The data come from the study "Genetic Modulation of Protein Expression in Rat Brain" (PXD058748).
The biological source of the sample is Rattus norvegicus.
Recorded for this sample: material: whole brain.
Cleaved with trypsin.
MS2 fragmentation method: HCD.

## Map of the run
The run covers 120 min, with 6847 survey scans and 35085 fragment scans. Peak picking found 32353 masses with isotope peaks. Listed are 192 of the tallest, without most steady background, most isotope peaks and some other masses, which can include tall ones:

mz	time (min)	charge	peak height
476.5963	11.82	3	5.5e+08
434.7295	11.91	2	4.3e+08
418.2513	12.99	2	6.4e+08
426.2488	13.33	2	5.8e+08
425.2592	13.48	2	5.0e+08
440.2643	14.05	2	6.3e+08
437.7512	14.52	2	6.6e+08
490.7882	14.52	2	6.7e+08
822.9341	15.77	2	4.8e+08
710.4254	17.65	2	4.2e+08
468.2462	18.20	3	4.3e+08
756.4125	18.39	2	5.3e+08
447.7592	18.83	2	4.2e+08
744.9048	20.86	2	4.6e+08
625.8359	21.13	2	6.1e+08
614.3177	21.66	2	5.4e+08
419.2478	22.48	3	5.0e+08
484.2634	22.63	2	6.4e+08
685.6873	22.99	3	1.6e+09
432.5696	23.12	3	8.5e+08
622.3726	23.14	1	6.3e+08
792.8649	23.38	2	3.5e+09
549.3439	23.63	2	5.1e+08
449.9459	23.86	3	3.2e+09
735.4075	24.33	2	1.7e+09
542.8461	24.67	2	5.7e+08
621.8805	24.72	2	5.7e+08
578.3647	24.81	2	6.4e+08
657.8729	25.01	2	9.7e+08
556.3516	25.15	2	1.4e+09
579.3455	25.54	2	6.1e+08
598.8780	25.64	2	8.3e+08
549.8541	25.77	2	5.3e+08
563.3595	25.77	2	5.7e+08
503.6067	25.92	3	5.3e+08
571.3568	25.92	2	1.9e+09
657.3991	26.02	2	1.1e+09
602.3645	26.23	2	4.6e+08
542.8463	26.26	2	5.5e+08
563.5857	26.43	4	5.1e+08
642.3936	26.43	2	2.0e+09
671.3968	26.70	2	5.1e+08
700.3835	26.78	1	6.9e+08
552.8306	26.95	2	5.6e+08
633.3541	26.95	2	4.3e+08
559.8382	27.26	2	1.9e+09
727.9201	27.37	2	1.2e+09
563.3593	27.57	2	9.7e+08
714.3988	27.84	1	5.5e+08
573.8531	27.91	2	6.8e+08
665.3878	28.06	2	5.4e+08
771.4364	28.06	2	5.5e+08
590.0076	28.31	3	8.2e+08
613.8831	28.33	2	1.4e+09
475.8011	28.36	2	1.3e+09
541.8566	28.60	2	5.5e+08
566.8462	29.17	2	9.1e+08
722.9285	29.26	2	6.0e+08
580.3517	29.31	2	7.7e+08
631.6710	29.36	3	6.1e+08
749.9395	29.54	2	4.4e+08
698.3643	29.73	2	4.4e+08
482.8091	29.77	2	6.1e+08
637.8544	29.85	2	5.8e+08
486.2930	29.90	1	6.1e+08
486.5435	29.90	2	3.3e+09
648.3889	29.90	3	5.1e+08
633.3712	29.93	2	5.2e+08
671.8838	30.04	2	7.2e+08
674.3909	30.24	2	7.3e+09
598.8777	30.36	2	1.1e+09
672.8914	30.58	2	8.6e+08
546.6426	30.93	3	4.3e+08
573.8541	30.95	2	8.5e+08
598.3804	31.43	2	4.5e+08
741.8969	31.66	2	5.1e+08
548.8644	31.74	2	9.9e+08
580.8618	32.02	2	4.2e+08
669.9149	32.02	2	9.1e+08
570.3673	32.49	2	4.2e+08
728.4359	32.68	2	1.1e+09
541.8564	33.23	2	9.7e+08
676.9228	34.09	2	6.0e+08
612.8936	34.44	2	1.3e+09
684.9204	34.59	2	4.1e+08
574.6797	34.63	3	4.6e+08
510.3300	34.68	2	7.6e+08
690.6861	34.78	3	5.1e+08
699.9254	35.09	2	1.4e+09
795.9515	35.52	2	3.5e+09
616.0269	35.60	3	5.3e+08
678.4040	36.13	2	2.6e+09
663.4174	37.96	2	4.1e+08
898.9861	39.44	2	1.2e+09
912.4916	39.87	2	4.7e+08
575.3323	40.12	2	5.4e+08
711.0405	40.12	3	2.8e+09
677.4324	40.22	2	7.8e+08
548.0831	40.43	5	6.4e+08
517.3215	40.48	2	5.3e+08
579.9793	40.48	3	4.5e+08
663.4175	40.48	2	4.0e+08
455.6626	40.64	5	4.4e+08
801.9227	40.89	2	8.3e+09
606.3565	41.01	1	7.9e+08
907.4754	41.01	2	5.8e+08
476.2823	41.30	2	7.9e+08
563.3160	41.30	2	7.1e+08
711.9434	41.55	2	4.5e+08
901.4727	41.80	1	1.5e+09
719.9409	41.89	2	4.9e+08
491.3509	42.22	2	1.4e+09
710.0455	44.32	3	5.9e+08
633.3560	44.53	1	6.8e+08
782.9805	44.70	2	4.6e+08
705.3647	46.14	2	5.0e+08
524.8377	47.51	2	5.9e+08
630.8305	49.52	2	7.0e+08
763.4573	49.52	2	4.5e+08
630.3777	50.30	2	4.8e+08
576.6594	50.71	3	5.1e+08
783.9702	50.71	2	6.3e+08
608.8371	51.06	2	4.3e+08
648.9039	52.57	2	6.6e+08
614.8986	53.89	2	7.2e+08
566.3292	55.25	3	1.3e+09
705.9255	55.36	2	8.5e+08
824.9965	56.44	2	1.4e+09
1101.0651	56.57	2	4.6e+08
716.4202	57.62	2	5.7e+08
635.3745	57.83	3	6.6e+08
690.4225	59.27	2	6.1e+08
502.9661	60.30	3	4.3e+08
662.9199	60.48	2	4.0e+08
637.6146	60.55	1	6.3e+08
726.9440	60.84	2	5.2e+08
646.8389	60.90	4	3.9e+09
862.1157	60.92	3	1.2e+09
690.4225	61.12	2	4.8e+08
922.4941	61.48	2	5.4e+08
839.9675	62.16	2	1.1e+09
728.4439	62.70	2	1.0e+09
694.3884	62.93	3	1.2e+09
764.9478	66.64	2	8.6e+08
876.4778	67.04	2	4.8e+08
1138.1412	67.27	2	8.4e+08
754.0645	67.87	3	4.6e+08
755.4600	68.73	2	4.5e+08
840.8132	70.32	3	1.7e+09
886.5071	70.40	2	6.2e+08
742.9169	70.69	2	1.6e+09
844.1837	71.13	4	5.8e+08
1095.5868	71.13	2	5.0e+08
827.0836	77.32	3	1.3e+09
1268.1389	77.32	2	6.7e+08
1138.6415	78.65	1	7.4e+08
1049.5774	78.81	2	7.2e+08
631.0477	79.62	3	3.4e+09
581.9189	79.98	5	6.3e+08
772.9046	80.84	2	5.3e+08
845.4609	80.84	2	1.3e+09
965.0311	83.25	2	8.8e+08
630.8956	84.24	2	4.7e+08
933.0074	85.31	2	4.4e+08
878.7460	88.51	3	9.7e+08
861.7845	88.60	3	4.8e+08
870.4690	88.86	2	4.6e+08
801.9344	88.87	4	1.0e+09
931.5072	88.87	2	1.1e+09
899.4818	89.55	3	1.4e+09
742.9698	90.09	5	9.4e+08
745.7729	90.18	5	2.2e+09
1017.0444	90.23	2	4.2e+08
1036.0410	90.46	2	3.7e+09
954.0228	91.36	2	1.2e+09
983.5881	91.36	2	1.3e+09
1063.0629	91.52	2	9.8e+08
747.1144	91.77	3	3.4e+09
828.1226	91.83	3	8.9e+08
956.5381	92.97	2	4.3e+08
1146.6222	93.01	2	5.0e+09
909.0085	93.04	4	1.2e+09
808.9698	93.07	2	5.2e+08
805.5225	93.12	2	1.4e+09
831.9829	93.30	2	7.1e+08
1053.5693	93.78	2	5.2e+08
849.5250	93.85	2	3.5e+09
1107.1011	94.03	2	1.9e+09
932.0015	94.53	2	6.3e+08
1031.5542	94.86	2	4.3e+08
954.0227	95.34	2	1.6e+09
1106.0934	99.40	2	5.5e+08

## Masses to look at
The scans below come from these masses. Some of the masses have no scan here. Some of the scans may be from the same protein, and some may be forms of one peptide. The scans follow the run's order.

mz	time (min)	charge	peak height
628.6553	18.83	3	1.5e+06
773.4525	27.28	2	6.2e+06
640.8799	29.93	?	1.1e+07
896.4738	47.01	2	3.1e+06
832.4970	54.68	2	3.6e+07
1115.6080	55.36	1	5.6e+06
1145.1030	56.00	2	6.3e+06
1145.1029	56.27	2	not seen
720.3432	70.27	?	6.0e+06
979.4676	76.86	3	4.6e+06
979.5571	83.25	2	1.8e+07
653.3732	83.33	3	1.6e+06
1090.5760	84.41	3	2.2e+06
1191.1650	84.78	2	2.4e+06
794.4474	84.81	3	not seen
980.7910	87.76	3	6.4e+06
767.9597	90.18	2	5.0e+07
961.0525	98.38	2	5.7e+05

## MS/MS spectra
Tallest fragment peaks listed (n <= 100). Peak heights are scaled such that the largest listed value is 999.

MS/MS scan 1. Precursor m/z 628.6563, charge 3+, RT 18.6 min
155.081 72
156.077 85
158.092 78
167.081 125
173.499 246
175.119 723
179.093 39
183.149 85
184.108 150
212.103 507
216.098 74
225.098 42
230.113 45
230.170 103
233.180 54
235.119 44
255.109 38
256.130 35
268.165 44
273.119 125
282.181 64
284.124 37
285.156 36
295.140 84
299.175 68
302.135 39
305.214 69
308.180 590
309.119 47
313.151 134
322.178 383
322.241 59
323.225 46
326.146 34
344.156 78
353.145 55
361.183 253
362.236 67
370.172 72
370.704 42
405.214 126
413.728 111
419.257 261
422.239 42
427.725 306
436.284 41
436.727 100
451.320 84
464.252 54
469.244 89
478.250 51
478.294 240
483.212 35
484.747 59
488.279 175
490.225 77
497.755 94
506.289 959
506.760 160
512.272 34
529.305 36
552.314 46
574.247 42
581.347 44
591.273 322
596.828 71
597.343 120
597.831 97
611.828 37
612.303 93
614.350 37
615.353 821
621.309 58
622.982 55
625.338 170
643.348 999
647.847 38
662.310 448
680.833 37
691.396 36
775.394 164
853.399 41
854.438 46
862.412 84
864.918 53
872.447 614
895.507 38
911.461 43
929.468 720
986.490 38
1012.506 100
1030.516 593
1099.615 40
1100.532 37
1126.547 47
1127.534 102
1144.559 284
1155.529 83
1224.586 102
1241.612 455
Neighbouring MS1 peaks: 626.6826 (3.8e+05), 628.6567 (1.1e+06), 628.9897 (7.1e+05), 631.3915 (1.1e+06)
Assigned peaks: b4 (643.348); b3 (506.289); a4 (615.353); y1 (175.119); y9 (929.468); y8 (872.447); y10 (1030.516); internal PN (212.103); y12 (1241.612); y6 (662.310); b4(2+) (322.178); y5 (591.273); b6(2+) (427.725); y11 (1144.559); b2 (419.257); y3 (361.183); a3 (478.294); b3-H2O (488.279); b4-H2O (625.338); y7 (775.394); b8(2+) (506.760); internal PN-CO (184.108); internal PNT (313.151); y2-NH3 (273.119); y11-NH3 (1127.534); y12-NH3 (1224.586); y8(2+) (436.727); b8 (1012.506); b8-H2O(2+) (497.755); y12-H2O(2+) (612.303); b7-H2O(2+) (469.244); internal PNT-H2O (295.140); y3-NH3 (344.156); y1-NH3 (158.092); y4 (490.225); internal NT (216.098); internal PNTG (370.172); internal GP (155.081); cleaved tag (305.214); b1 (362.236); internal PLA (282.181); y12(2+) (621.309); p-NH3(3+) (622.982); b7(2+) (478.250); y11-H2O (1126.547); b6 (854.438); internal HP (235.119); internal GPL (268.165); y9-H2O (911.461); y5-NH3 (574.247); b5(2+) (370.704); internal SH (225.098); internal ATE (302.135); b10(2+) (611.828); y13-H2O(2+) (680.833); internal ATE-H2O (284.124); internal TGP (256.130); internal PLATE (512.272)
Top candidate: (tmtpro)-GGSHPNTGPLATEADR 99%

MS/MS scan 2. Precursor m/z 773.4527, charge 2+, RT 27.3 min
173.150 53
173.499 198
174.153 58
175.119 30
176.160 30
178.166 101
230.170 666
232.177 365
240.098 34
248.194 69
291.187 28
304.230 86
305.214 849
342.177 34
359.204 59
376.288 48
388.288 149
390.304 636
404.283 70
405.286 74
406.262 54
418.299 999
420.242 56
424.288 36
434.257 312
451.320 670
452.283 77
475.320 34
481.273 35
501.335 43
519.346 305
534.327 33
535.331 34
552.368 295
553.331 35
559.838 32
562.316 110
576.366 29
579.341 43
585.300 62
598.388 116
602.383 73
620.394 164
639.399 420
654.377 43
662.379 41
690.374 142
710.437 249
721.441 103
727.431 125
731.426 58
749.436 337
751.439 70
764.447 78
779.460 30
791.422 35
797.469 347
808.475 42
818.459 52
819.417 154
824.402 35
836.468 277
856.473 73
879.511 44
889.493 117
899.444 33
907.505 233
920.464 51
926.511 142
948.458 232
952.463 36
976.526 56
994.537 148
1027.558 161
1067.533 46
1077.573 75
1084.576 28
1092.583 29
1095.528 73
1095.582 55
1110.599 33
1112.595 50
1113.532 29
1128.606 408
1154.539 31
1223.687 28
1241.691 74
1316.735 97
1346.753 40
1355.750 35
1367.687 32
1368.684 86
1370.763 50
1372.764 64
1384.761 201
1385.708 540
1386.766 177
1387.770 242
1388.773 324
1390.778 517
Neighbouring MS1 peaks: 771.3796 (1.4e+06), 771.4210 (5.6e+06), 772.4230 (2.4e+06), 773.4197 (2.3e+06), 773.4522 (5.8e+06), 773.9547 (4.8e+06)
Assigned peaks: b1 (418.299); cleaved tag (305.214); y1 (451.320); a1 (390.304); y3 (639.399); y8 (1128.606); y5 (797.469); b4 (749.436); b2 (519.346); y2 (552.368); b5 (836.468); y4 (710.437); b6 (907.505); b3 (620.394); y7 (1027.558); b7 (994.537); y6 (926.511); b6-H2O (889.493); a4 (721.441); p-H2O(2+) (764.447); b8-H2O (1077.573); b3-H2O (602.383); b4-H2O (731.426); b7-H2O (976.526); b8 (1095.582); b5-H2O (818.459); a6 (879.511); b2-H2O (501.335); a5 (808.475); y8-H2O (1110.599); y5-H2O (779.460)
Top candidate: (tmtpro)-ITTESASTK(tmtpro) 99%
Looks chimeric with: (tmtpro)-EQQEEFK(tmtpro)/2 at m/z 773.42, with b2 (562.316); y2 (598.388); b3 (690.374); y3 (727.431); b4 (819.417); y4 (856.473); b5 (948.458); b6 (1095.528); y6 (1112.595)

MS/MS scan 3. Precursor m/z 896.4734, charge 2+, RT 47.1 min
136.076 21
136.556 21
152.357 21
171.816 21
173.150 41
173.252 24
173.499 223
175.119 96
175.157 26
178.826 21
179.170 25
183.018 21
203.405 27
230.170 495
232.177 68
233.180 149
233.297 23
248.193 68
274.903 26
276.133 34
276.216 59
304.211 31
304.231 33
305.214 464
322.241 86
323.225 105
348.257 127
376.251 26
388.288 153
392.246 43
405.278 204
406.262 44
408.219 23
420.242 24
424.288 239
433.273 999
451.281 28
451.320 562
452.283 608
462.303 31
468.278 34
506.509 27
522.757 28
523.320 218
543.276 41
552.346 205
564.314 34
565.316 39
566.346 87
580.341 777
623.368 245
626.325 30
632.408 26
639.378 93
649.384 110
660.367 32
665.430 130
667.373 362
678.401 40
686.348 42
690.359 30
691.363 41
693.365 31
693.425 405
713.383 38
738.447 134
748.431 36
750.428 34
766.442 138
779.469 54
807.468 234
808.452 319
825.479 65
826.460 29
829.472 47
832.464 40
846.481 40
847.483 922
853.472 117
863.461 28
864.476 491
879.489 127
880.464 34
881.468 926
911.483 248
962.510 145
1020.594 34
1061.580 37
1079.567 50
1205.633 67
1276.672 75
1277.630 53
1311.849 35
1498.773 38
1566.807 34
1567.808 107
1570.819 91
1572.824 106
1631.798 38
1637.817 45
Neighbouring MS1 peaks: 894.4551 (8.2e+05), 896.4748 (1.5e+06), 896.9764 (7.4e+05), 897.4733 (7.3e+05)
Assigned peaks: b6 (881.468); y5-CH4SO (847.483); b3 (580.341); b1 (452.283); y1 (451.320); p-CH4SO(2+) (864.476); cleaved tag (305.214); b4 (667.373); y5 (911.483); a1 (424.288); b2 (523.320); a3 (552.346); y6-CH4SO (962.510); b5 (766.442); a5 (738.447); a6 (853.472); y3-CH4SO (649.384); a4 (639.378); y2 (566.346); y10-CH4SO (1276.672); y9-CH4SO (1205.633); b10-CH4SO (1277.630); b8 (1079.567); y3 (713.383); y7-CH4SO (1061.580); b5-H2O (748.431); y4-CH4SO (750.428); b6-H2O (863.461)
Top candidate: (tmtpro)-FAGSVDPTM(ox)DK(tmtpro) 99%

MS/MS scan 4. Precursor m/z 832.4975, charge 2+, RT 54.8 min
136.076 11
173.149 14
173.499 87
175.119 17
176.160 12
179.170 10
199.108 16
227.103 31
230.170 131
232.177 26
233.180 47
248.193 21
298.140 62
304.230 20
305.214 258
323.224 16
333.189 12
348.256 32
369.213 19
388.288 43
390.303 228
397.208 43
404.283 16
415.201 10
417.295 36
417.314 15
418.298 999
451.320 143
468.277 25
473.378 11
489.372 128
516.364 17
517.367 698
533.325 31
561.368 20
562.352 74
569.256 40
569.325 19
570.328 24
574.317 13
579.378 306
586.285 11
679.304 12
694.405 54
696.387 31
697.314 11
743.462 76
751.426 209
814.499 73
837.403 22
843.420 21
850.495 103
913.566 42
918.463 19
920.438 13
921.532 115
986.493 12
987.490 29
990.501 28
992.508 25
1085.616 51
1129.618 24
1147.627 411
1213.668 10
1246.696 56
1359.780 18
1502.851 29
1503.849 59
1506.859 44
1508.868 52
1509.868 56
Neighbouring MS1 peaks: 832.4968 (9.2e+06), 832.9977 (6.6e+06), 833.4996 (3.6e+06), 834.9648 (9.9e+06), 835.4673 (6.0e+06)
Assigned peaks: b1 (418.298); b2 (517.367); y8 (1147.627); y2 (579.378); cleaved tag (305.214); a1 (390.303); y4 (751.426); y1 (451.320); a2 (489.372); y6 (921.532); y5 (850.495); b4 (743.462); y2-NH3 (562.352); b5 (814.499); internal PEA (298.140); y9 (1246.696); y3 (694.405); b8 (1085.616); internal VPEA (397.208); b6 (913.566); internal PEAVGD (569.256); internal PE (227.103); y8-H2O (1129.618); y2-H2O (561.368); internal PE-CO (199.108); y8(2+) (574.317); b9 (1213.668)
Top candidate: (tmtpro)-LVPEAVGDQK(tmtpro) 99%

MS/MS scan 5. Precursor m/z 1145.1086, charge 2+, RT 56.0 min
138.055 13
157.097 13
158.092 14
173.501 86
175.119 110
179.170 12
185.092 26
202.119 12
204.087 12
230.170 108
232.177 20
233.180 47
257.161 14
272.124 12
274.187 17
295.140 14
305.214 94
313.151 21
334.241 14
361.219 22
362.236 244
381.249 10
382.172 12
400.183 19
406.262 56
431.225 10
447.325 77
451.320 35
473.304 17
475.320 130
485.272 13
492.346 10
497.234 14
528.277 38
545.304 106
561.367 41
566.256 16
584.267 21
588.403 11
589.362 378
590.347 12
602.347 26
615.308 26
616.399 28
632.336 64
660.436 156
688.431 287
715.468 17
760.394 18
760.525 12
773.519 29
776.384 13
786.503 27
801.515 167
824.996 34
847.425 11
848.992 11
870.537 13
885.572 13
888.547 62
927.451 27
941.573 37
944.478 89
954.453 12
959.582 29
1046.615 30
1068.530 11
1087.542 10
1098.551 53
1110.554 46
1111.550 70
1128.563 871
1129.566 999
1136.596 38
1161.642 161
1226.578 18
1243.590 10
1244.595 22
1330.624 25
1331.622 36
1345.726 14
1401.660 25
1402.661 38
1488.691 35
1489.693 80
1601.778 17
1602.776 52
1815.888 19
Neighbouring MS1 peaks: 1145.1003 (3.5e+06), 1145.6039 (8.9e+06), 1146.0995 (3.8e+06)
Assigned peaks: y11 M+1 (1129.566); y11 (1128.563); b3 (589.362); b4 (688.431); b1 (362.236); b5 (801.515); b9 (1161.642); a4 (660.436); b2 (475.320); y1 (175.119); y5 (545.304); cleaved tag (305.214); y9 (944.478); a2 (447.325); y6 (632.336); b6 (888.547); y11-H2O (1110.554); a3 (561.367); y5-NH3 (528.277); p-NH3(2+) (1136.596); y14 M+1 (1402.661); b7-H2O (941.573); y13 M+1 (1331.622); y15 (1488.691); b8 (1046.615); b7 (959.582); a5 (773.519); y9-NH3 (927.451); y6-NH3 (615.308); internal PS (185.092); y14 (1401.660); y13 (1330.624); y3 (361.219); internal PSQ (313.151); internal PSPSQS (584.267); internal SPSQ (400.183); y7 (760.394); y2 (274.187); y16 (1601.778); internal PSQ-H2O (295.140); internal PSPSQ (497.234); b11 (1345.726); y1-NH3 (158.092); y2-NH3 (257.161); a1 (334.241); b6-H2O (870.537); internal PS-CO (157.097); internal SPS (272.124); y8 (847.425); y4-NH3 (431.225); y12 (1243.590)
Top candidate: (tmtpro)-GLNVLSASDPSPSQSPSSVR 99%

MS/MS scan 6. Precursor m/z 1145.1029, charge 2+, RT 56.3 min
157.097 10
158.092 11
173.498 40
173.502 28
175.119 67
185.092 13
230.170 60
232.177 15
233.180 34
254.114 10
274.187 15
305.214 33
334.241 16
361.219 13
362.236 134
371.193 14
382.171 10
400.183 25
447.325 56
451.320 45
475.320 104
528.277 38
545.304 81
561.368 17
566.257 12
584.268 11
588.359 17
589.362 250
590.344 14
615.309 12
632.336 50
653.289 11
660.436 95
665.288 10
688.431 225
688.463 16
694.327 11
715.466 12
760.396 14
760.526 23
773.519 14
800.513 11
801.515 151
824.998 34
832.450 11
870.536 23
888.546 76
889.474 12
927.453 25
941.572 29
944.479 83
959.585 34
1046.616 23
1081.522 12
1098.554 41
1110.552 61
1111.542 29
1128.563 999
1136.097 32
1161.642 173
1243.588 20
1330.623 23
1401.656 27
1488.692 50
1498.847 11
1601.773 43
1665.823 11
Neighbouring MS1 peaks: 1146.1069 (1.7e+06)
Same precursor as scan 5 and at about the same time. Shared peaks include scan 5's y7, y9, y11, y12, y13, y14, y15 and y16.
Assigned peaks: y11 (1128.563); b3 (589.362); b4 (688.431); b9 (1161.642); b5 (801.515); b1 (362.236); b2 (475.320); a4 (660.436); y9 (944.479); y5 (545.304); b6 (888.546); y1 (175.119); y11-H2O (1110.552); a2 (447.325); y6 (632.336); y15 (1488.692); y16 (1601.773); y5-NH3 (528.277); b7 (959.585); cleaved tag (305.214); p-H2O(2+) (1136.097); y11-NH3 (1111.542); b7-H2O (941.572); y14 (1401.656); y9-NH3 (927.453); internal SPSQ (400.183); b8 (1046.616); b6-H2O (870.536); y13 (1330.623); y12 (1243.588); a3 (561.368); a1 (334.241); y2 (274.187); y7 (760.396); internal PSSV (371.193); a5 (773.519); y3 (361.219); internal PS (185.092); y6-NH3 (615.309); internal PSPSQS (584.268); y1-NH3 (158.092); internal PS-CO (157.097)
Top candidate: (tmtpro)-GLNVLSASDPSPSQSPSSVR 99%

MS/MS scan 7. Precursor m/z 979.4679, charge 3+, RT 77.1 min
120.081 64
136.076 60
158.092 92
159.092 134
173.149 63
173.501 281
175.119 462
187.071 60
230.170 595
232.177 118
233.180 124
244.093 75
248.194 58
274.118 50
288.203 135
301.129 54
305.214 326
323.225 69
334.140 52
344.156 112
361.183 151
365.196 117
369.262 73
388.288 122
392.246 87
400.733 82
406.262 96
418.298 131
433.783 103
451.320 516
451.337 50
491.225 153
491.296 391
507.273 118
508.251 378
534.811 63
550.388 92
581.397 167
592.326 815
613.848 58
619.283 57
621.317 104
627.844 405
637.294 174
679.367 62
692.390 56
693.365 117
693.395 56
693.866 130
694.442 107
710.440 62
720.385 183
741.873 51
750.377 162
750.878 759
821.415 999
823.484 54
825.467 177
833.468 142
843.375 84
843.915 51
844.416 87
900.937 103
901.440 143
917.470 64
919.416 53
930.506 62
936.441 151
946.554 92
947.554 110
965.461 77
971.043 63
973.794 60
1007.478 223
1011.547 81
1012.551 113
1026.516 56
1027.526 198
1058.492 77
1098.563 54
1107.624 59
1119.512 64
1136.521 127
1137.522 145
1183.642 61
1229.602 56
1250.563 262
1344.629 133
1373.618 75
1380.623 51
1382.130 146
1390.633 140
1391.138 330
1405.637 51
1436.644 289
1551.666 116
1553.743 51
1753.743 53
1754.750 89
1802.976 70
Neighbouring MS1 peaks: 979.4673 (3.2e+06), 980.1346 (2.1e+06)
Assigned peaks: y7 (821.415); b5(2+) (592.326); b8(2+) (750.878); y1 (175.119); b6(2+) (627.844); b3(2+) (491.296); y4 (508.251); cleaved tag (305.214); y12 (1436.644); y11 (1250.563); y9 (1007.478); y5 (637.294); y6 (750.377); y4-NH3 (491.225); y3 (361.183); y8 (936.441); y10 M+1 (1137.522); b10(2+) M+1 (901.440); Imm-W (159.092); b7(2+) M+1 (693.866); y10 (1136.521); b7(2+) (693.365); y13 (1551.666); y3-NH3 (344.156); b2(2+) (433.783); b10(2+) (900.937); y1-NH3 (158.092); y15 M+1 (1754.750); b9(2+) M+1 (844.416); b13(2+) (1058.492); b11(2+) (965.461); internal NE (244.093); b1(2+) (369.262); Imm-F (120.081); b4(2+) (534.811); b5 (1183.642); p-NH3(3+) (973.794); internal DA (187.071); y5-H2O (619.283); internal WN (301.129); y8-NH3 (919.416); y15 (1753.743); internal EFG (334.140); b8-H2O(2+) (741.873); b9(2+) (843.915)
Top candidate: (tmtpro)-K(tmtpro)EDSDAMDWNEADALEFGER 99%
Looks chimeric with: (tmtpro)-SDNVLLGMEGSVK(tmtpro)/2 at m/z 979.05, with y1 (451.320); b2 (507.273); y2 (550.388); b3 (621.317); y4 (694.442); b4 (720.385); y5 (823.484); b5 (833.468); b6 (946.554); y7 (1011.547)

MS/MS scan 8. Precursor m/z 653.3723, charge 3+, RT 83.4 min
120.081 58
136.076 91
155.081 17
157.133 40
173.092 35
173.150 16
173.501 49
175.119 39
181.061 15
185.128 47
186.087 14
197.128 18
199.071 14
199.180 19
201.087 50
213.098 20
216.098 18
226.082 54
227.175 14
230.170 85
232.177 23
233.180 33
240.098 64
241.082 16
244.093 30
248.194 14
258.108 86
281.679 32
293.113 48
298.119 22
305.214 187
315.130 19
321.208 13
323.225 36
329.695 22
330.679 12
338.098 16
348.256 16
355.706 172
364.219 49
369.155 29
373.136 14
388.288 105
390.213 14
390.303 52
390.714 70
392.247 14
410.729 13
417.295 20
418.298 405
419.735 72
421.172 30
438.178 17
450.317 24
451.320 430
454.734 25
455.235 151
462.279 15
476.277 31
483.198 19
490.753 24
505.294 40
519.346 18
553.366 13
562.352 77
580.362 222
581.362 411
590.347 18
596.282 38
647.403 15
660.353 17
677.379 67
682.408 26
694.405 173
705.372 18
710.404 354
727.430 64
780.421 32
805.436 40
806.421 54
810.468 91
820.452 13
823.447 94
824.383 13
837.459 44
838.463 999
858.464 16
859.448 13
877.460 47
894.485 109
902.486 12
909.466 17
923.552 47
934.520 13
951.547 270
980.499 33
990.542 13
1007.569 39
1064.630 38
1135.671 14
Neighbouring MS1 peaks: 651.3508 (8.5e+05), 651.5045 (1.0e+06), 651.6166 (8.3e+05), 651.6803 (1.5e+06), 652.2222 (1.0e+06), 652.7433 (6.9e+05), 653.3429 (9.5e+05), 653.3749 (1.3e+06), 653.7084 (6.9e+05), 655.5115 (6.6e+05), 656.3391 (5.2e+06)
Assigned peaks: b4 (838.463); y1 (451.320); b2 (581.362); b1 (418.298); b3 (710.404); b5 (951.547); y2 (580.362); cleaved tag (305.214); y3 (694.405); y5 (894.485); y4 (823.447); a4 (810.468); Imm-Y (136.076); internal EQ (258.108); y2-H2O (562.352); y3-NH3 (677.379); internal EQ-H2O (240.098); y4-NH3 (806.421); internal EN-H2O (226.082); a1 (390.303); internal AE (201.087); internal YE (293.113); internal LA (185.128); a5 (923.552); y5-NH3 (877.460); internal LA-CO (157.133); y4-H2O (805.436); y6 (1007.569); b6 (1064.630); internal AE-CO (173.092); y2-H2O(2+) (281.679); internal EN (244.093); internal YEQ (421.172); a3 (682.408); internal AEN (315.130); internal IL-CO (199.180); internal EN-CO (216.098); b7 (1135.671); internal IL (227.175); internal ENE (373.136); b4-H2O (820.452); a2 (553.366); b5-NH3 (934.520); y6-NH3 (990.542)
Top candidate: (tmtpro)-LYEQILAENEK(tmtpro) 99%

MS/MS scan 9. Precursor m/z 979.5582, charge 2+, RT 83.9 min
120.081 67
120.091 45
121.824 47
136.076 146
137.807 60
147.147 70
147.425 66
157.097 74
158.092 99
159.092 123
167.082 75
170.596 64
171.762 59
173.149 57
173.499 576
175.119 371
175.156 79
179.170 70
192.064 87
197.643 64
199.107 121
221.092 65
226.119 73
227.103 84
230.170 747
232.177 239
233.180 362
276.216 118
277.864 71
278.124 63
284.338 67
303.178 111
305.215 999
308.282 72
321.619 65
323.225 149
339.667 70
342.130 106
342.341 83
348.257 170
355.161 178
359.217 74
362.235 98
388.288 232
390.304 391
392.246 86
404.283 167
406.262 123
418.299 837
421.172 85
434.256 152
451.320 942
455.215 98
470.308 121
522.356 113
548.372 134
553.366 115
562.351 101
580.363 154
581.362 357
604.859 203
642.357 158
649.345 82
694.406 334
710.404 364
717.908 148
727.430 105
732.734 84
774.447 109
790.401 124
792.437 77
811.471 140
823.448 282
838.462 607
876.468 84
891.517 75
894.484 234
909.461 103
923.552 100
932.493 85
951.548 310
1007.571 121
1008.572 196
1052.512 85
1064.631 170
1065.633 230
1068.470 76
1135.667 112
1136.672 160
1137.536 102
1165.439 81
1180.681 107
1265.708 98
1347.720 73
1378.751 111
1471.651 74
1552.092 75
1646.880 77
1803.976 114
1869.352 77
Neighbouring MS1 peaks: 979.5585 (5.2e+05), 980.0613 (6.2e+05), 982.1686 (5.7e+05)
The same neutral mass as scan 8, in a different charge state and at about the same time. Recurring here: that scan's b6, b7, y1, y2, y3, y4, y5 and y6.
Assigned peaks: cleaved tag (305.215); y1 (451.320); b1 (418.299); b4 (838.462); a1 (390.304); b3 (710.404); b2 (581.362); y3 (694.406); b5 (951.548); y4 (823.448); y5 (894.484); b6 (1064.631); y2 (580.363); Imm-Y (136.076); y6 (1007.571); a2 (553.366); b7 (1135.667); b9 (1378.751); y2-H2O (562.351); a5 (923.552); internal YEQ (421.172); y5-H2O (876.468)
Top candidate: (tmtpro)-LYEQILAENEK(tmtpro) 99%

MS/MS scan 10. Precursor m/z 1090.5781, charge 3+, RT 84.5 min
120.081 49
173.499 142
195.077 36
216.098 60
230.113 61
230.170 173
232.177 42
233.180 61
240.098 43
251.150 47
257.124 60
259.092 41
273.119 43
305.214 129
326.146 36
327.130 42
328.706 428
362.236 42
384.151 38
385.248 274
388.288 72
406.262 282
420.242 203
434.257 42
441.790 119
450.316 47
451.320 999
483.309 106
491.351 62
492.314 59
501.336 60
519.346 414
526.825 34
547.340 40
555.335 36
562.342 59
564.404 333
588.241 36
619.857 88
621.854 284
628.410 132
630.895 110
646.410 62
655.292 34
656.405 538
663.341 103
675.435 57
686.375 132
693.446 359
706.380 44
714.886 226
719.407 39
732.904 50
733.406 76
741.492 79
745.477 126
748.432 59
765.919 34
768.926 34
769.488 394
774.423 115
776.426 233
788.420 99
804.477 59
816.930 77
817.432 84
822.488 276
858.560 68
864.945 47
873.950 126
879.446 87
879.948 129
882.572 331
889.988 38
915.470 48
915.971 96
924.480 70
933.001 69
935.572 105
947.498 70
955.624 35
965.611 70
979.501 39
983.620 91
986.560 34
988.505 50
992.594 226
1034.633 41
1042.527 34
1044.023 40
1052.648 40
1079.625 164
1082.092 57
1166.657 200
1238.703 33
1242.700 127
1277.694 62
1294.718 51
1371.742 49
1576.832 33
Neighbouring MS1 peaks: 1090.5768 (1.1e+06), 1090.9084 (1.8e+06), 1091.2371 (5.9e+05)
Assigned peaks: y1 (451.320); b3 (656.405); b3(2+) (328.706); b2 (519.346); b4 (769.488); y3 (693.446); y2 (564.404); b5 (882.572); b9(2+) (621.854); b1 (406.262); y4 (822.488); b4(2+) (385.248); y6 (992.594); b11(2+) (714.886); y8 (1166.657); y7 (1079.625); a3 (628.410); b10(2+) (686.375); cleaved tag (305.214); b9 (1242.700); b14(2+) (873.950); b5(2+) (441.790); b6-H2O(2+) (483.309); y5 (935.572); b12(2+) (788.420); b15-NH3(2+) (915.971); b6 (983.620); b13(2+) M+1 (817.432); a4 (741.492); b13(2+) (816.930); b6-H2O (965.611); b15(2+) (924.480); y9-NH3 (1277.694); a2 (491.351); internal TQ (230.113); internal QQ (257.124); b2-H2O (501.336); internal NT (216.098); b6(2+) (492.314); y4-H2O (804.477); y3-H2O (675.435); y9 (1294.718); b16(2+) (988.505); Imm-F (120.081); b10 (1371.742); b15-H2O(2+) (915.470); b14-H2O(2+) (864.945); internal IH (251.150); internal GNT (273.119); internal EE (259.092); b17-NH3(2+) (1044.023); b7-H2O (1052.648); b16-H2O(2+) (979.501); b8-H2O(2+) (555.335); a6 (955.624); b7-H2O(2+) (526.825)
Top candidate: (tmtpro)-TIHLLTSGDEGFGNTQQSSGLEEIK(tmtpro) 99%

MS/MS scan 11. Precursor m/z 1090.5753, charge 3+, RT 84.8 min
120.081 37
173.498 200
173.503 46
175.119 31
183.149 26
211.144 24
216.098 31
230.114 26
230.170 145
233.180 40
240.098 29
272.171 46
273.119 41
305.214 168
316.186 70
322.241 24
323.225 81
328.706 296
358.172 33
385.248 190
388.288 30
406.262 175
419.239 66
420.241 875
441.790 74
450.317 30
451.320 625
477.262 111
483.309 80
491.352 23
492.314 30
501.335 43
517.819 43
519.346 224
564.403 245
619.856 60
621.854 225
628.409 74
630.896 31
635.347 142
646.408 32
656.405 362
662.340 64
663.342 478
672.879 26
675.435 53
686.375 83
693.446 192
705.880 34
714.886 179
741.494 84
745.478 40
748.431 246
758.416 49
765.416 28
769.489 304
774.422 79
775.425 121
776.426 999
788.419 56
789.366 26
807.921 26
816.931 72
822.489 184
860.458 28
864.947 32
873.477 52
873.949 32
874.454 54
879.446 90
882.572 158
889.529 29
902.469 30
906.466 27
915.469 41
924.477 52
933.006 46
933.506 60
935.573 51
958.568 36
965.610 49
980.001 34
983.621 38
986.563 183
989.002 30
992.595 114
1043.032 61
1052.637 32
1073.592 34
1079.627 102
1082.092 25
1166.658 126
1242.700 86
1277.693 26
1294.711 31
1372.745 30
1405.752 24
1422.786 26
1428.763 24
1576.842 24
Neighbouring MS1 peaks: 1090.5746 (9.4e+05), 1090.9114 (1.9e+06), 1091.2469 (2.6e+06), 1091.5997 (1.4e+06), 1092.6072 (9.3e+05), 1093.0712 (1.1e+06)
Same precursor as scan 10 and at about the same time. The peaks in common include that scan's y2, y3, y4, y5, y6, y7, y8 and y9.
Assigned peaks: y1 (451.320); b3 (656.405); b4 (769.489); b3(2+) (328.706); y2 (564.403); b9(2+) (621.854); b2 (519.346); y3 (693.446); b4(2+) (385.248); y4 (822.489); b11(2+) (714.886); b1 (406.262); cleaved tag (305.214); b5 (882.572); y8 (1166.658); y6 (992.595); y7 (1079.627); b9 (1242.700); a4 (741.494); b10(2+) (686.375); b6-H2O(2+) (483.309); a3 (628.409); b5(2+) (441.790); b13(2+) (816.931); b12(2+) (788.419); b14(2+) M+1 (874.454); y3-H2O (675.435); b15(2+) (924.477); y5 (935.573); b6-H2O (965.610); b2-H2O (501.335); b15-H2O(2+) (915.469); internal GNT (273.119); b6 (983.621); Imm-F (120.081); b11-H2O(2+) (705.880); b16-NH3(2+) (980.001); internal TQQ (358.172); b7-H2O (1052.637); b14-H2O(2+) (864.947); b14(2+) (873.949); internal NT (216.098); y9 (1294.711); b6(2+) (492.314); y9-NH3 (1277.693); y10 (1422.786); b13-H2O(2+) (807.921); internal TQ (230.114); b11 (1428.763); y10-NH3 (1405.752); a2 (491.352)
Top candidate: (tmtpro)-TIHLLTSGDEGFGNTQQSSGLEEIK(tmtpro) 99%

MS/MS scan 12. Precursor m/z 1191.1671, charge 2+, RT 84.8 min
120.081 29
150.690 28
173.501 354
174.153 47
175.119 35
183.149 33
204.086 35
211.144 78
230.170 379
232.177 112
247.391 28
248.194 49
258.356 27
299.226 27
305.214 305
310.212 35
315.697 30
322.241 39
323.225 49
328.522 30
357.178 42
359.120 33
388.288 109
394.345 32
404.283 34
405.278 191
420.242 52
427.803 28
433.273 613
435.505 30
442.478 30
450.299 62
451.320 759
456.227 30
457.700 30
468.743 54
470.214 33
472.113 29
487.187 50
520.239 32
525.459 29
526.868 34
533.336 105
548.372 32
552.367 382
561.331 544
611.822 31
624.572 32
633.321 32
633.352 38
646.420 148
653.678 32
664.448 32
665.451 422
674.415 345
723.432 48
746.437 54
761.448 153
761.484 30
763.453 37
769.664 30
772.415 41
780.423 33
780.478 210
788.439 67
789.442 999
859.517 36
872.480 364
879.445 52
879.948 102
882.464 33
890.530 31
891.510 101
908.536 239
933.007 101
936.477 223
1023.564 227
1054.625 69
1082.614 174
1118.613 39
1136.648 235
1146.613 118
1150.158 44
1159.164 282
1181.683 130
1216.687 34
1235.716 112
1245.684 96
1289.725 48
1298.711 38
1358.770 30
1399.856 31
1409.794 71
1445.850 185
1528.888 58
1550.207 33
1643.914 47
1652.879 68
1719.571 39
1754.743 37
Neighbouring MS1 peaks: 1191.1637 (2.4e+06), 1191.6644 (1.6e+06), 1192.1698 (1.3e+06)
Assigned peaks: b4 (789.442); y1 (451.320); b1 (433.273); b2 (561.331); y3 (665.451); y2 (552.367); b5-CH4SO (872.480); b3 (674.415); cleaved tag (305.214); p-CH4SO(2+) (1159.164); y5 (908.536); y7 (1136.648); y6 (1023.564); b5 (936.477); y4 (780.478); a1 (405.278); y10 (1445.850); b7-CH4SO (1082.614); a4 (761.448); a3 (646.420); b8-CH4SO (1181.683); b7 (1146.613); y8 (1235.716); a2 (533.336); y5-NH3 (891.510); b8 (1245.684); internal PL (211.144); b10-CH4SO (1409.794); b12-CH4SO (1652.879); y11-NH3(2+) (788.439); y11-CH4SO (1528.888); y10(2+) (723.432); y12-CH4SO (1643.914); internal QLD (357.178); b4-NH3 (772.415); a7 (1118.613); y4-NH3 (763.453); internal PLV (310.212); internal DQD (359.120); internal PL-CO (183.149); y5-H2O (890.530); b9 (1358.770)
Top candidate: (tmtpro)-QQLDM(ox)PLVLDQDLTK(tmtpro) 99%

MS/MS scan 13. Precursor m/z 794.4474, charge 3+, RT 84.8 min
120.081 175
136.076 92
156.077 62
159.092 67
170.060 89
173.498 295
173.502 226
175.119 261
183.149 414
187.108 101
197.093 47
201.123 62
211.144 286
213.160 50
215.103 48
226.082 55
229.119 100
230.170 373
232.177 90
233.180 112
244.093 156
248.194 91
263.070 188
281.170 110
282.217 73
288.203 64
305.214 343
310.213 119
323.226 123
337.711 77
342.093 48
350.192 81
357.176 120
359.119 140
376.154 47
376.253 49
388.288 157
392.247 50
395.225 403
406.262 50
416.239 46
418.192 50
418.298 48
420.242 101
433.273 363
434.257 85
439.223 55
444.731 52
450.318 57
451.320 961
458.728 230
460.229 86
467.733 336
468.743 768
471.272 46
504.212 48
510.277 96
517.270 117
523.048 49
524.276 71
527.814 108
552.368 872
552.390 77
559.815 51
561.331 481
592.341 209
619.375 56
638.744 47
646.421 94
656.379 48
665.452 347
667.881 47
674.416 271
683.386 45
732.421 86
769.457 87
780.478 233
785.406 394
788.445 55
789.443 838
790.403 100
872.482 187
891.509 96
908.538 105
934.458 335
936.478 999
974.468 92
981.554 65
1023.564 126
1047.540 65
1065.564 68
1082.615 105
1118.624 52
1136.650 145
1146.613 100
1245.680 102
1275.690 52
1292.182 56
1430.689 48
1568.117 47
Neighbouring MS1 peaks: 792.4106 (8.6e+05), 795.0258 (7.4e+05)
Same neutral mass as scan 12, in a different charge state and at about the same time. The peaks in common include that scan's b8, y1, y2, y3, y4, y5, y6 and y7.
Assigned peaks: b5 (936.478); y1 (451.320); y2 (552.368); b4 (789.443); b2 (561.331); b1 (433.273); y3 (665.452); cleaved tag (305.214); b3 (674.416); y4 (780.478); b5-CH4SO (872.482); y7 (1136.650); internal DQD (359.119); y6 (1023.564); internal QLD (357.176); internal PLV (310.213); y5 (908.538); b7-CH4SO (1082.615); b8 (1245.680); b7 (1146.613); y5-NH3 (891.509); a3 (646.421); p-H2O(3+) (788.445); a7 (1118.624); internal QLDM(ox) (504.212); internal LDM(ox) (376.154)
Top candidate: (tmtpro)-QQLDM(ox)PLVLDQDLTK(tmtpro) 99%

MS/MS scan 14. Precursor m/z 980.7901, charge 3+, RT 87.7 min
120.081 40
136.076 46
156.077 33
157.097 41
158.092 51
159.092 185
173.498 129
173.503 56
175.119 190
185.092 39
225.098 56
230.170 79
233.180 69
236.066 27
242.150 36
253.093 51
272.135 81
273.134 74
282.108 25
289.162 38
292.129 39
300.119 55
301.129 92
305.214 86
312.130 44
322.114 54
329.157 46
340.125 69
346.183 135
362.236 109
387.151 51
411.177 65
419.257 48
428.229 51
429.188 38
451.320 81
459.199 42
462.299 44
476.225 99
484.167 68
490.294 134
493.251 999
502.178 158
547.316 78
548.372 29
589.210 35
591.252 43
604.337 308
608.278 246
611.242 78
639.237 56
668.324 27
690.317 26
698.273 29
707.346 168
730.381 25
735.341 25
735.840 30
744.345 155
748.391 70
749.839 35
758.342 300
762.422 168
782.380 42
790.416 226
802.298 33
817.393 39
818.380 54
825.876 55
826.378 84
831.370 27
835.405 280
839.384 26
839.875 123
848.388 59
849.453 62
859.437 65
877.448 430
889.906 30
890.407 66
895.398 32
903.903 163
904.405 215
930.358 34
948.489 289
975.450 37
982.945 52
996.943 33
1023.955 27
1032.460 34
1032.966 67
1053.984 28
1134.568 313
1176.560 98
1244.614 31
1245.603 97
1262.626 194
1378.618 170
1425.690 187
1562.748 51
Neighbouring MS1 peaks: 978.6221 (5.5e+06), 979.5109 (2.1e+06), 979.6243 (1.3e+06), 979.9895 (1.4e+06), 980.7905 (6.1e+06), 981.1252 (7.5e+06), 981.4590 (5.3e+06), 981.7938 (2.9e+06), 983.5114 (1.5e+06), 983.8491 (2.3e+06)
Assigned peaks: y4 (493.251); b7 (877.448); y9 (1134.568); b5 (604.337); b13(2+) (758.342); y8 (948.489); y7 (835.405); y5 (608.278); b6 (790.416); b15(2+) M+1 (904.405); y10 (1262.626); y1 (175.119); y11 (1425.690); Imm-W (159.092); b12 (1378.618); y6 (707.346); a6 (762.422); b15(2+) (903.903); internal PSDSD (502.178); y3 (346.183); b3 (490.294); b14(2+) (839.875); b1 (362.236); y4-NH3 (476.225); b10 (1176.560); internal HY (301.129); cleaved tag (305.214); y2-NH3 (272.135); b4 (547.316); internal HY-CO (273.134); internal SDH (340.125); y17(2+) M+1 (1032.966); b7-H2O (859.437); a7 (849.453); internal PSDSDH (639.237); internal DH-CO (225.098); internal PSD (300.119); y7-NH3 (818.380); internal SDH-H2O (322.114); internal DH (253.093); y12 (1562.748); internal QWL (428.229); internal SPSD (387.151); y1-NH3 (158.092); b2 (419.257); Imm-Y (136.076); y3-NH3 (329.157); a3 (462.299); y5-NH3 (591.252); internal SP-CO (157.097); Imm-F (120.081); y7-H2O (817.393); internal SP (185.092); internal YQ (292.129); internal HYQ (429.188); y2 (289.162); internal LQ (242.150); y17(2+) (1032.460); b16(2+) (996.943); b15-NH3(2+) (895.398); y10-H2O (1244.614); y17-NH3(2+) (1023.955); y6-NH3 (690.317); y13(2+) (839.384); internal PSD-H2O (282.108)
Top candidate: (tmtpro)-GGAGGWSPSDSDHYQWLQVDFGNR 99%

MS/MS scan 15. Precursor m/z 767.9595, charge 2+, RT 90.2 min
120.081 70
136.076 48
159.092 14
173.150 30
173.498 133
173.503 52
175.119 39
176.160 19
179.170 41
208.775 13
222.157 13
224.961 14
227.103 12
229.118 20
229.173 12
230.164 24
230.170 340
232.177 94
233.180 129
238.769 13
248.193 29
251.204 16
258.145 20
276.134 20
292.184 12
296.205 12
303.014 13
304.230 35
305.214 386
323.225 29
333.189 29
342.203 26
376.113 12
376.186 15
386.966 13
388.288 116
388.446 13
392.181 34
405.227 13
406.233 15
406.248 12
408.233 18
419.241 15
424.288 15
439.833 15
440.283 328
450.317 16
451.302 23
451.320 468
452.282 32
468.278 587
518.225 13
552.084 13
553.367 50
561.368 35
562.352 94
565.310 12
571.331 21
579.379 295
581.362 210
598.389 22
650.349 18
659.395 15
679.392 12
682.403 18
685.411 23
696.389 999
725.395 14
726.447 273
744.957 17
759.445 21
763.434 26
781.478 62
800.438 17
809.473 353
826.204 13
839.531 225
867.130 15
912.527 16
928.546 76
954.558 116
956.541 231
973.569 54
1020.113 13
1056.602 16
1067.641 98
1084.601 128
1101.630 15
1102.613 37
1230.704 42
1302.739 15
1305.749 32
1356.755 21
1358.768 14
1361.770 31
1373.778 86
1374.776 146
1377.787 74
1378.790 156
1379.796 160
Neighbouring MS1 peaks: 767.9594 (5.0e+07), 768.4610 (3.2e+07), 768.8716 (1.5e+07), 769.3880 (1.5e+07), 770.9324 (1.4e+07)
Assigned peaks: b3 (696.389); b1 (468.278); y1 (451.320); cleaved tag (305.214); b4 (809.473); a1 (440.283); y2 (579.379); y3 (726.447); b5 (956.541); y4 (839.531); b2 (581.362); b6 (1084.601); y5 (954.558); y6 (1067.641); y2-NH3 (562.352); a5 (928.546); Imm-F (120.081); a4 (781.478); a2 (553.367); Imm-Y (136.076); y2-H2O (561.368); internal LDL (342.203); p-NH3(2+) (759.445); internal FQ (276.134); internal LD (229.118); a6 (1056.602); internal DLF (376.186)
Top candidate: (tmtpro)-YLDLFQK(tmtpro) 99%

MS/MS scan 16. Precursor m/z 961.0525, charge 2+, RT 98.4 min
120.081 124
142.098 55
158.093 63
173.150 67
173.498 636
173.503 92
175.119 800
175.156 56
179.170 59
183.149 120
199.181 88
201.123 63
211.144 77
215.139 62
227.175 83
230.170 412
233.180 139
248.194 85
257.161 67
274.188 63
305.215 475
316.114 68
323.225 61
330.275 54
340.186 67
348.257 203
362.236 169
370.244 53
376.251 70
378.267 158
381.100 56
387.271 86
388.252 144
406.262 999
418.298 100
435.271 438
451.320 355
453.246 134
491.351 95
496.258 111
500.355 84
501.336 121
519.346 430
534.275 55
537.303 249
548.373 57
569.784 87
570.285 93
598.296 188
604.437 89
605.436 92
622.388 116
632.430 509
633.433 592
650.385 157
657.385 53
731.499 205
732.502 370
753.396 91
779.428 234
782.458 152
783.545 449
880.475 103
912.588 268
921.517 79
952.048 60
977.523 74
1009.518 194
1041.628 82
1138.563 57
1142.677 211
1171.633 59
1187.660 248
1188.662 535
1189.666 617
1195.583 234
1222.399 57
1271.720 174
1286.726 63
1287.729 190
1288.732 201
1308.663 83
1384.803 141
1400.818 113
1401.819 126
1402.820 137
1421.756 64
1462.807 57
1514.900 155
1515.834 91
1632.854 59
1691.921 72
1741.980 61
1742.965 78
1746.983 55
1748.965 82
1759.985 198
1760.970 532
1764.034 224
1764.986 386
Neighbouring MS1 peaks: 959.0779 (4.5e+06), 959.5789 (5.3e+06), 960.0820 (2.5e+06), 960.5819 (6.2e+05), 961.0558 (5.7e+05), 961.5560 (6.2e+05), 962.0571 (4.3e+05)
Assigned peaks: b1 (406.262); y1 (175.119); cleaved tag (305.215); y7 (783.545); y8 (912.588); b2 (537.303); b4 (779.428); b8 (1195.583); y10 (1142.677); b6 (1009.518); y11 (1271.720); a1 (378.267); b3 (650.385); y12 (1384.803); a3 (622.388); b5 (880.475); y13 (1515.834); y3 (387.271); y4 (500.355); b9 (1308.663); y9 (1041.628); internal EEG (316.114); y2-NH3 (257.161); b10 (1421.756); y1-NH3 (158.093); y2 (274.188); p-H2O(2+) (952.048); b7 (1138.563); b13 (1746.983); y3-NH3 (370.244)
Top candidate: (tmtpro)-TMLETEEGILLLVR 99%

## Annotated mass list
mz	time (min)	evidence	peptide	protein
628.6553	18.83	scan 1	(tmtpro)-GGSHPNTGPLATEADR	Plekha5
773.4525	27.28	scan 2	(tmtpro)-ITTESASTK(tmtpro)	Plekha5
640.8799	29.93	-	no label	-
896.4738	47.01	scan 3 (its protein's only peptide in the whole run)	(tmtpro)-FAGSVDPTM(ox)DK(tmtpro)	Asl (rests on one peptide)
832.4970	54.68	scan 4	(tmtpro)-LVPEAVGDQK(tmtpro)	Cars1
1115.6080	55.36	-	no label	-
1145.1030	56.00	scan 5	(tmtpro)-GLNVLSASDPSPSQSPSSVR	Plekha5
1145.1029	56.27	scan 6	(tmtpro)-GLNVLSASDPSPSQSPSSVR	Plekha5
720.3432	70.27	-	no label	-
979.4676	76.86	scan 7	(tmtpro)-K(tmtpro)EDSDAMDWNEADALEFGER	Omp
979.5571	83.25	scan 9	(tmtpro)-LYEQILAENEK(tmtpro)	Ppp1r12a
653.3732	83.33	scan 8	(tmtpro)-LYEQILAENEK(tmtpro)	Ppp1r12a
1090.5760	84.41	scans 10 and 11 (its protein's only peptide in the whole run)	(tmtpro)-TIHLLTSGDEGFGNTQQSSGLEEIK(tmtpro)	Mitd1 (rests on one peptide)
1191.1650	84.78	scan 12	(tmtpro)-QQLDM(ox)PLVLDQDLTK(tmtpro)	Omp
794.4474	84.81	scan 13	(tmtpro)-QQLDM(ox)PLVLDQDLTK(tmtpro)	Omp
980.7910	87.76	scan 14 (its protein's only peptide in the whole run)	(tmtpro)-GGAGGWSPSDSDHYQWLQVDFGNR	Cntnap2 (rests on one peptide)
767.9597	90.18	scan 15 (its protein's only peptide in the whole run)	(tmtpro)-YLDLFQK(tmtpro)	Extl2 (rests on one peptide)
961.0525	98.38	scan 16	(tmtpro)-TMLETEEGILLLVR	Diaph1

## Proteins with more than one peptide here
- Scans 1, 2, 5 and 6: 3 peptides of Pleckstrin homology domain containing A5 (Plekha5, E9PTG5). These scans cover residues 287-295, 395-410 and 1088-1107 of its 1281 residues.
- Scans 7, 12 and 13: 2 peptides of Olfactory marker protein (Omp, P08523). These scans cover residues 9-23 and 109-128 of its 163 residues.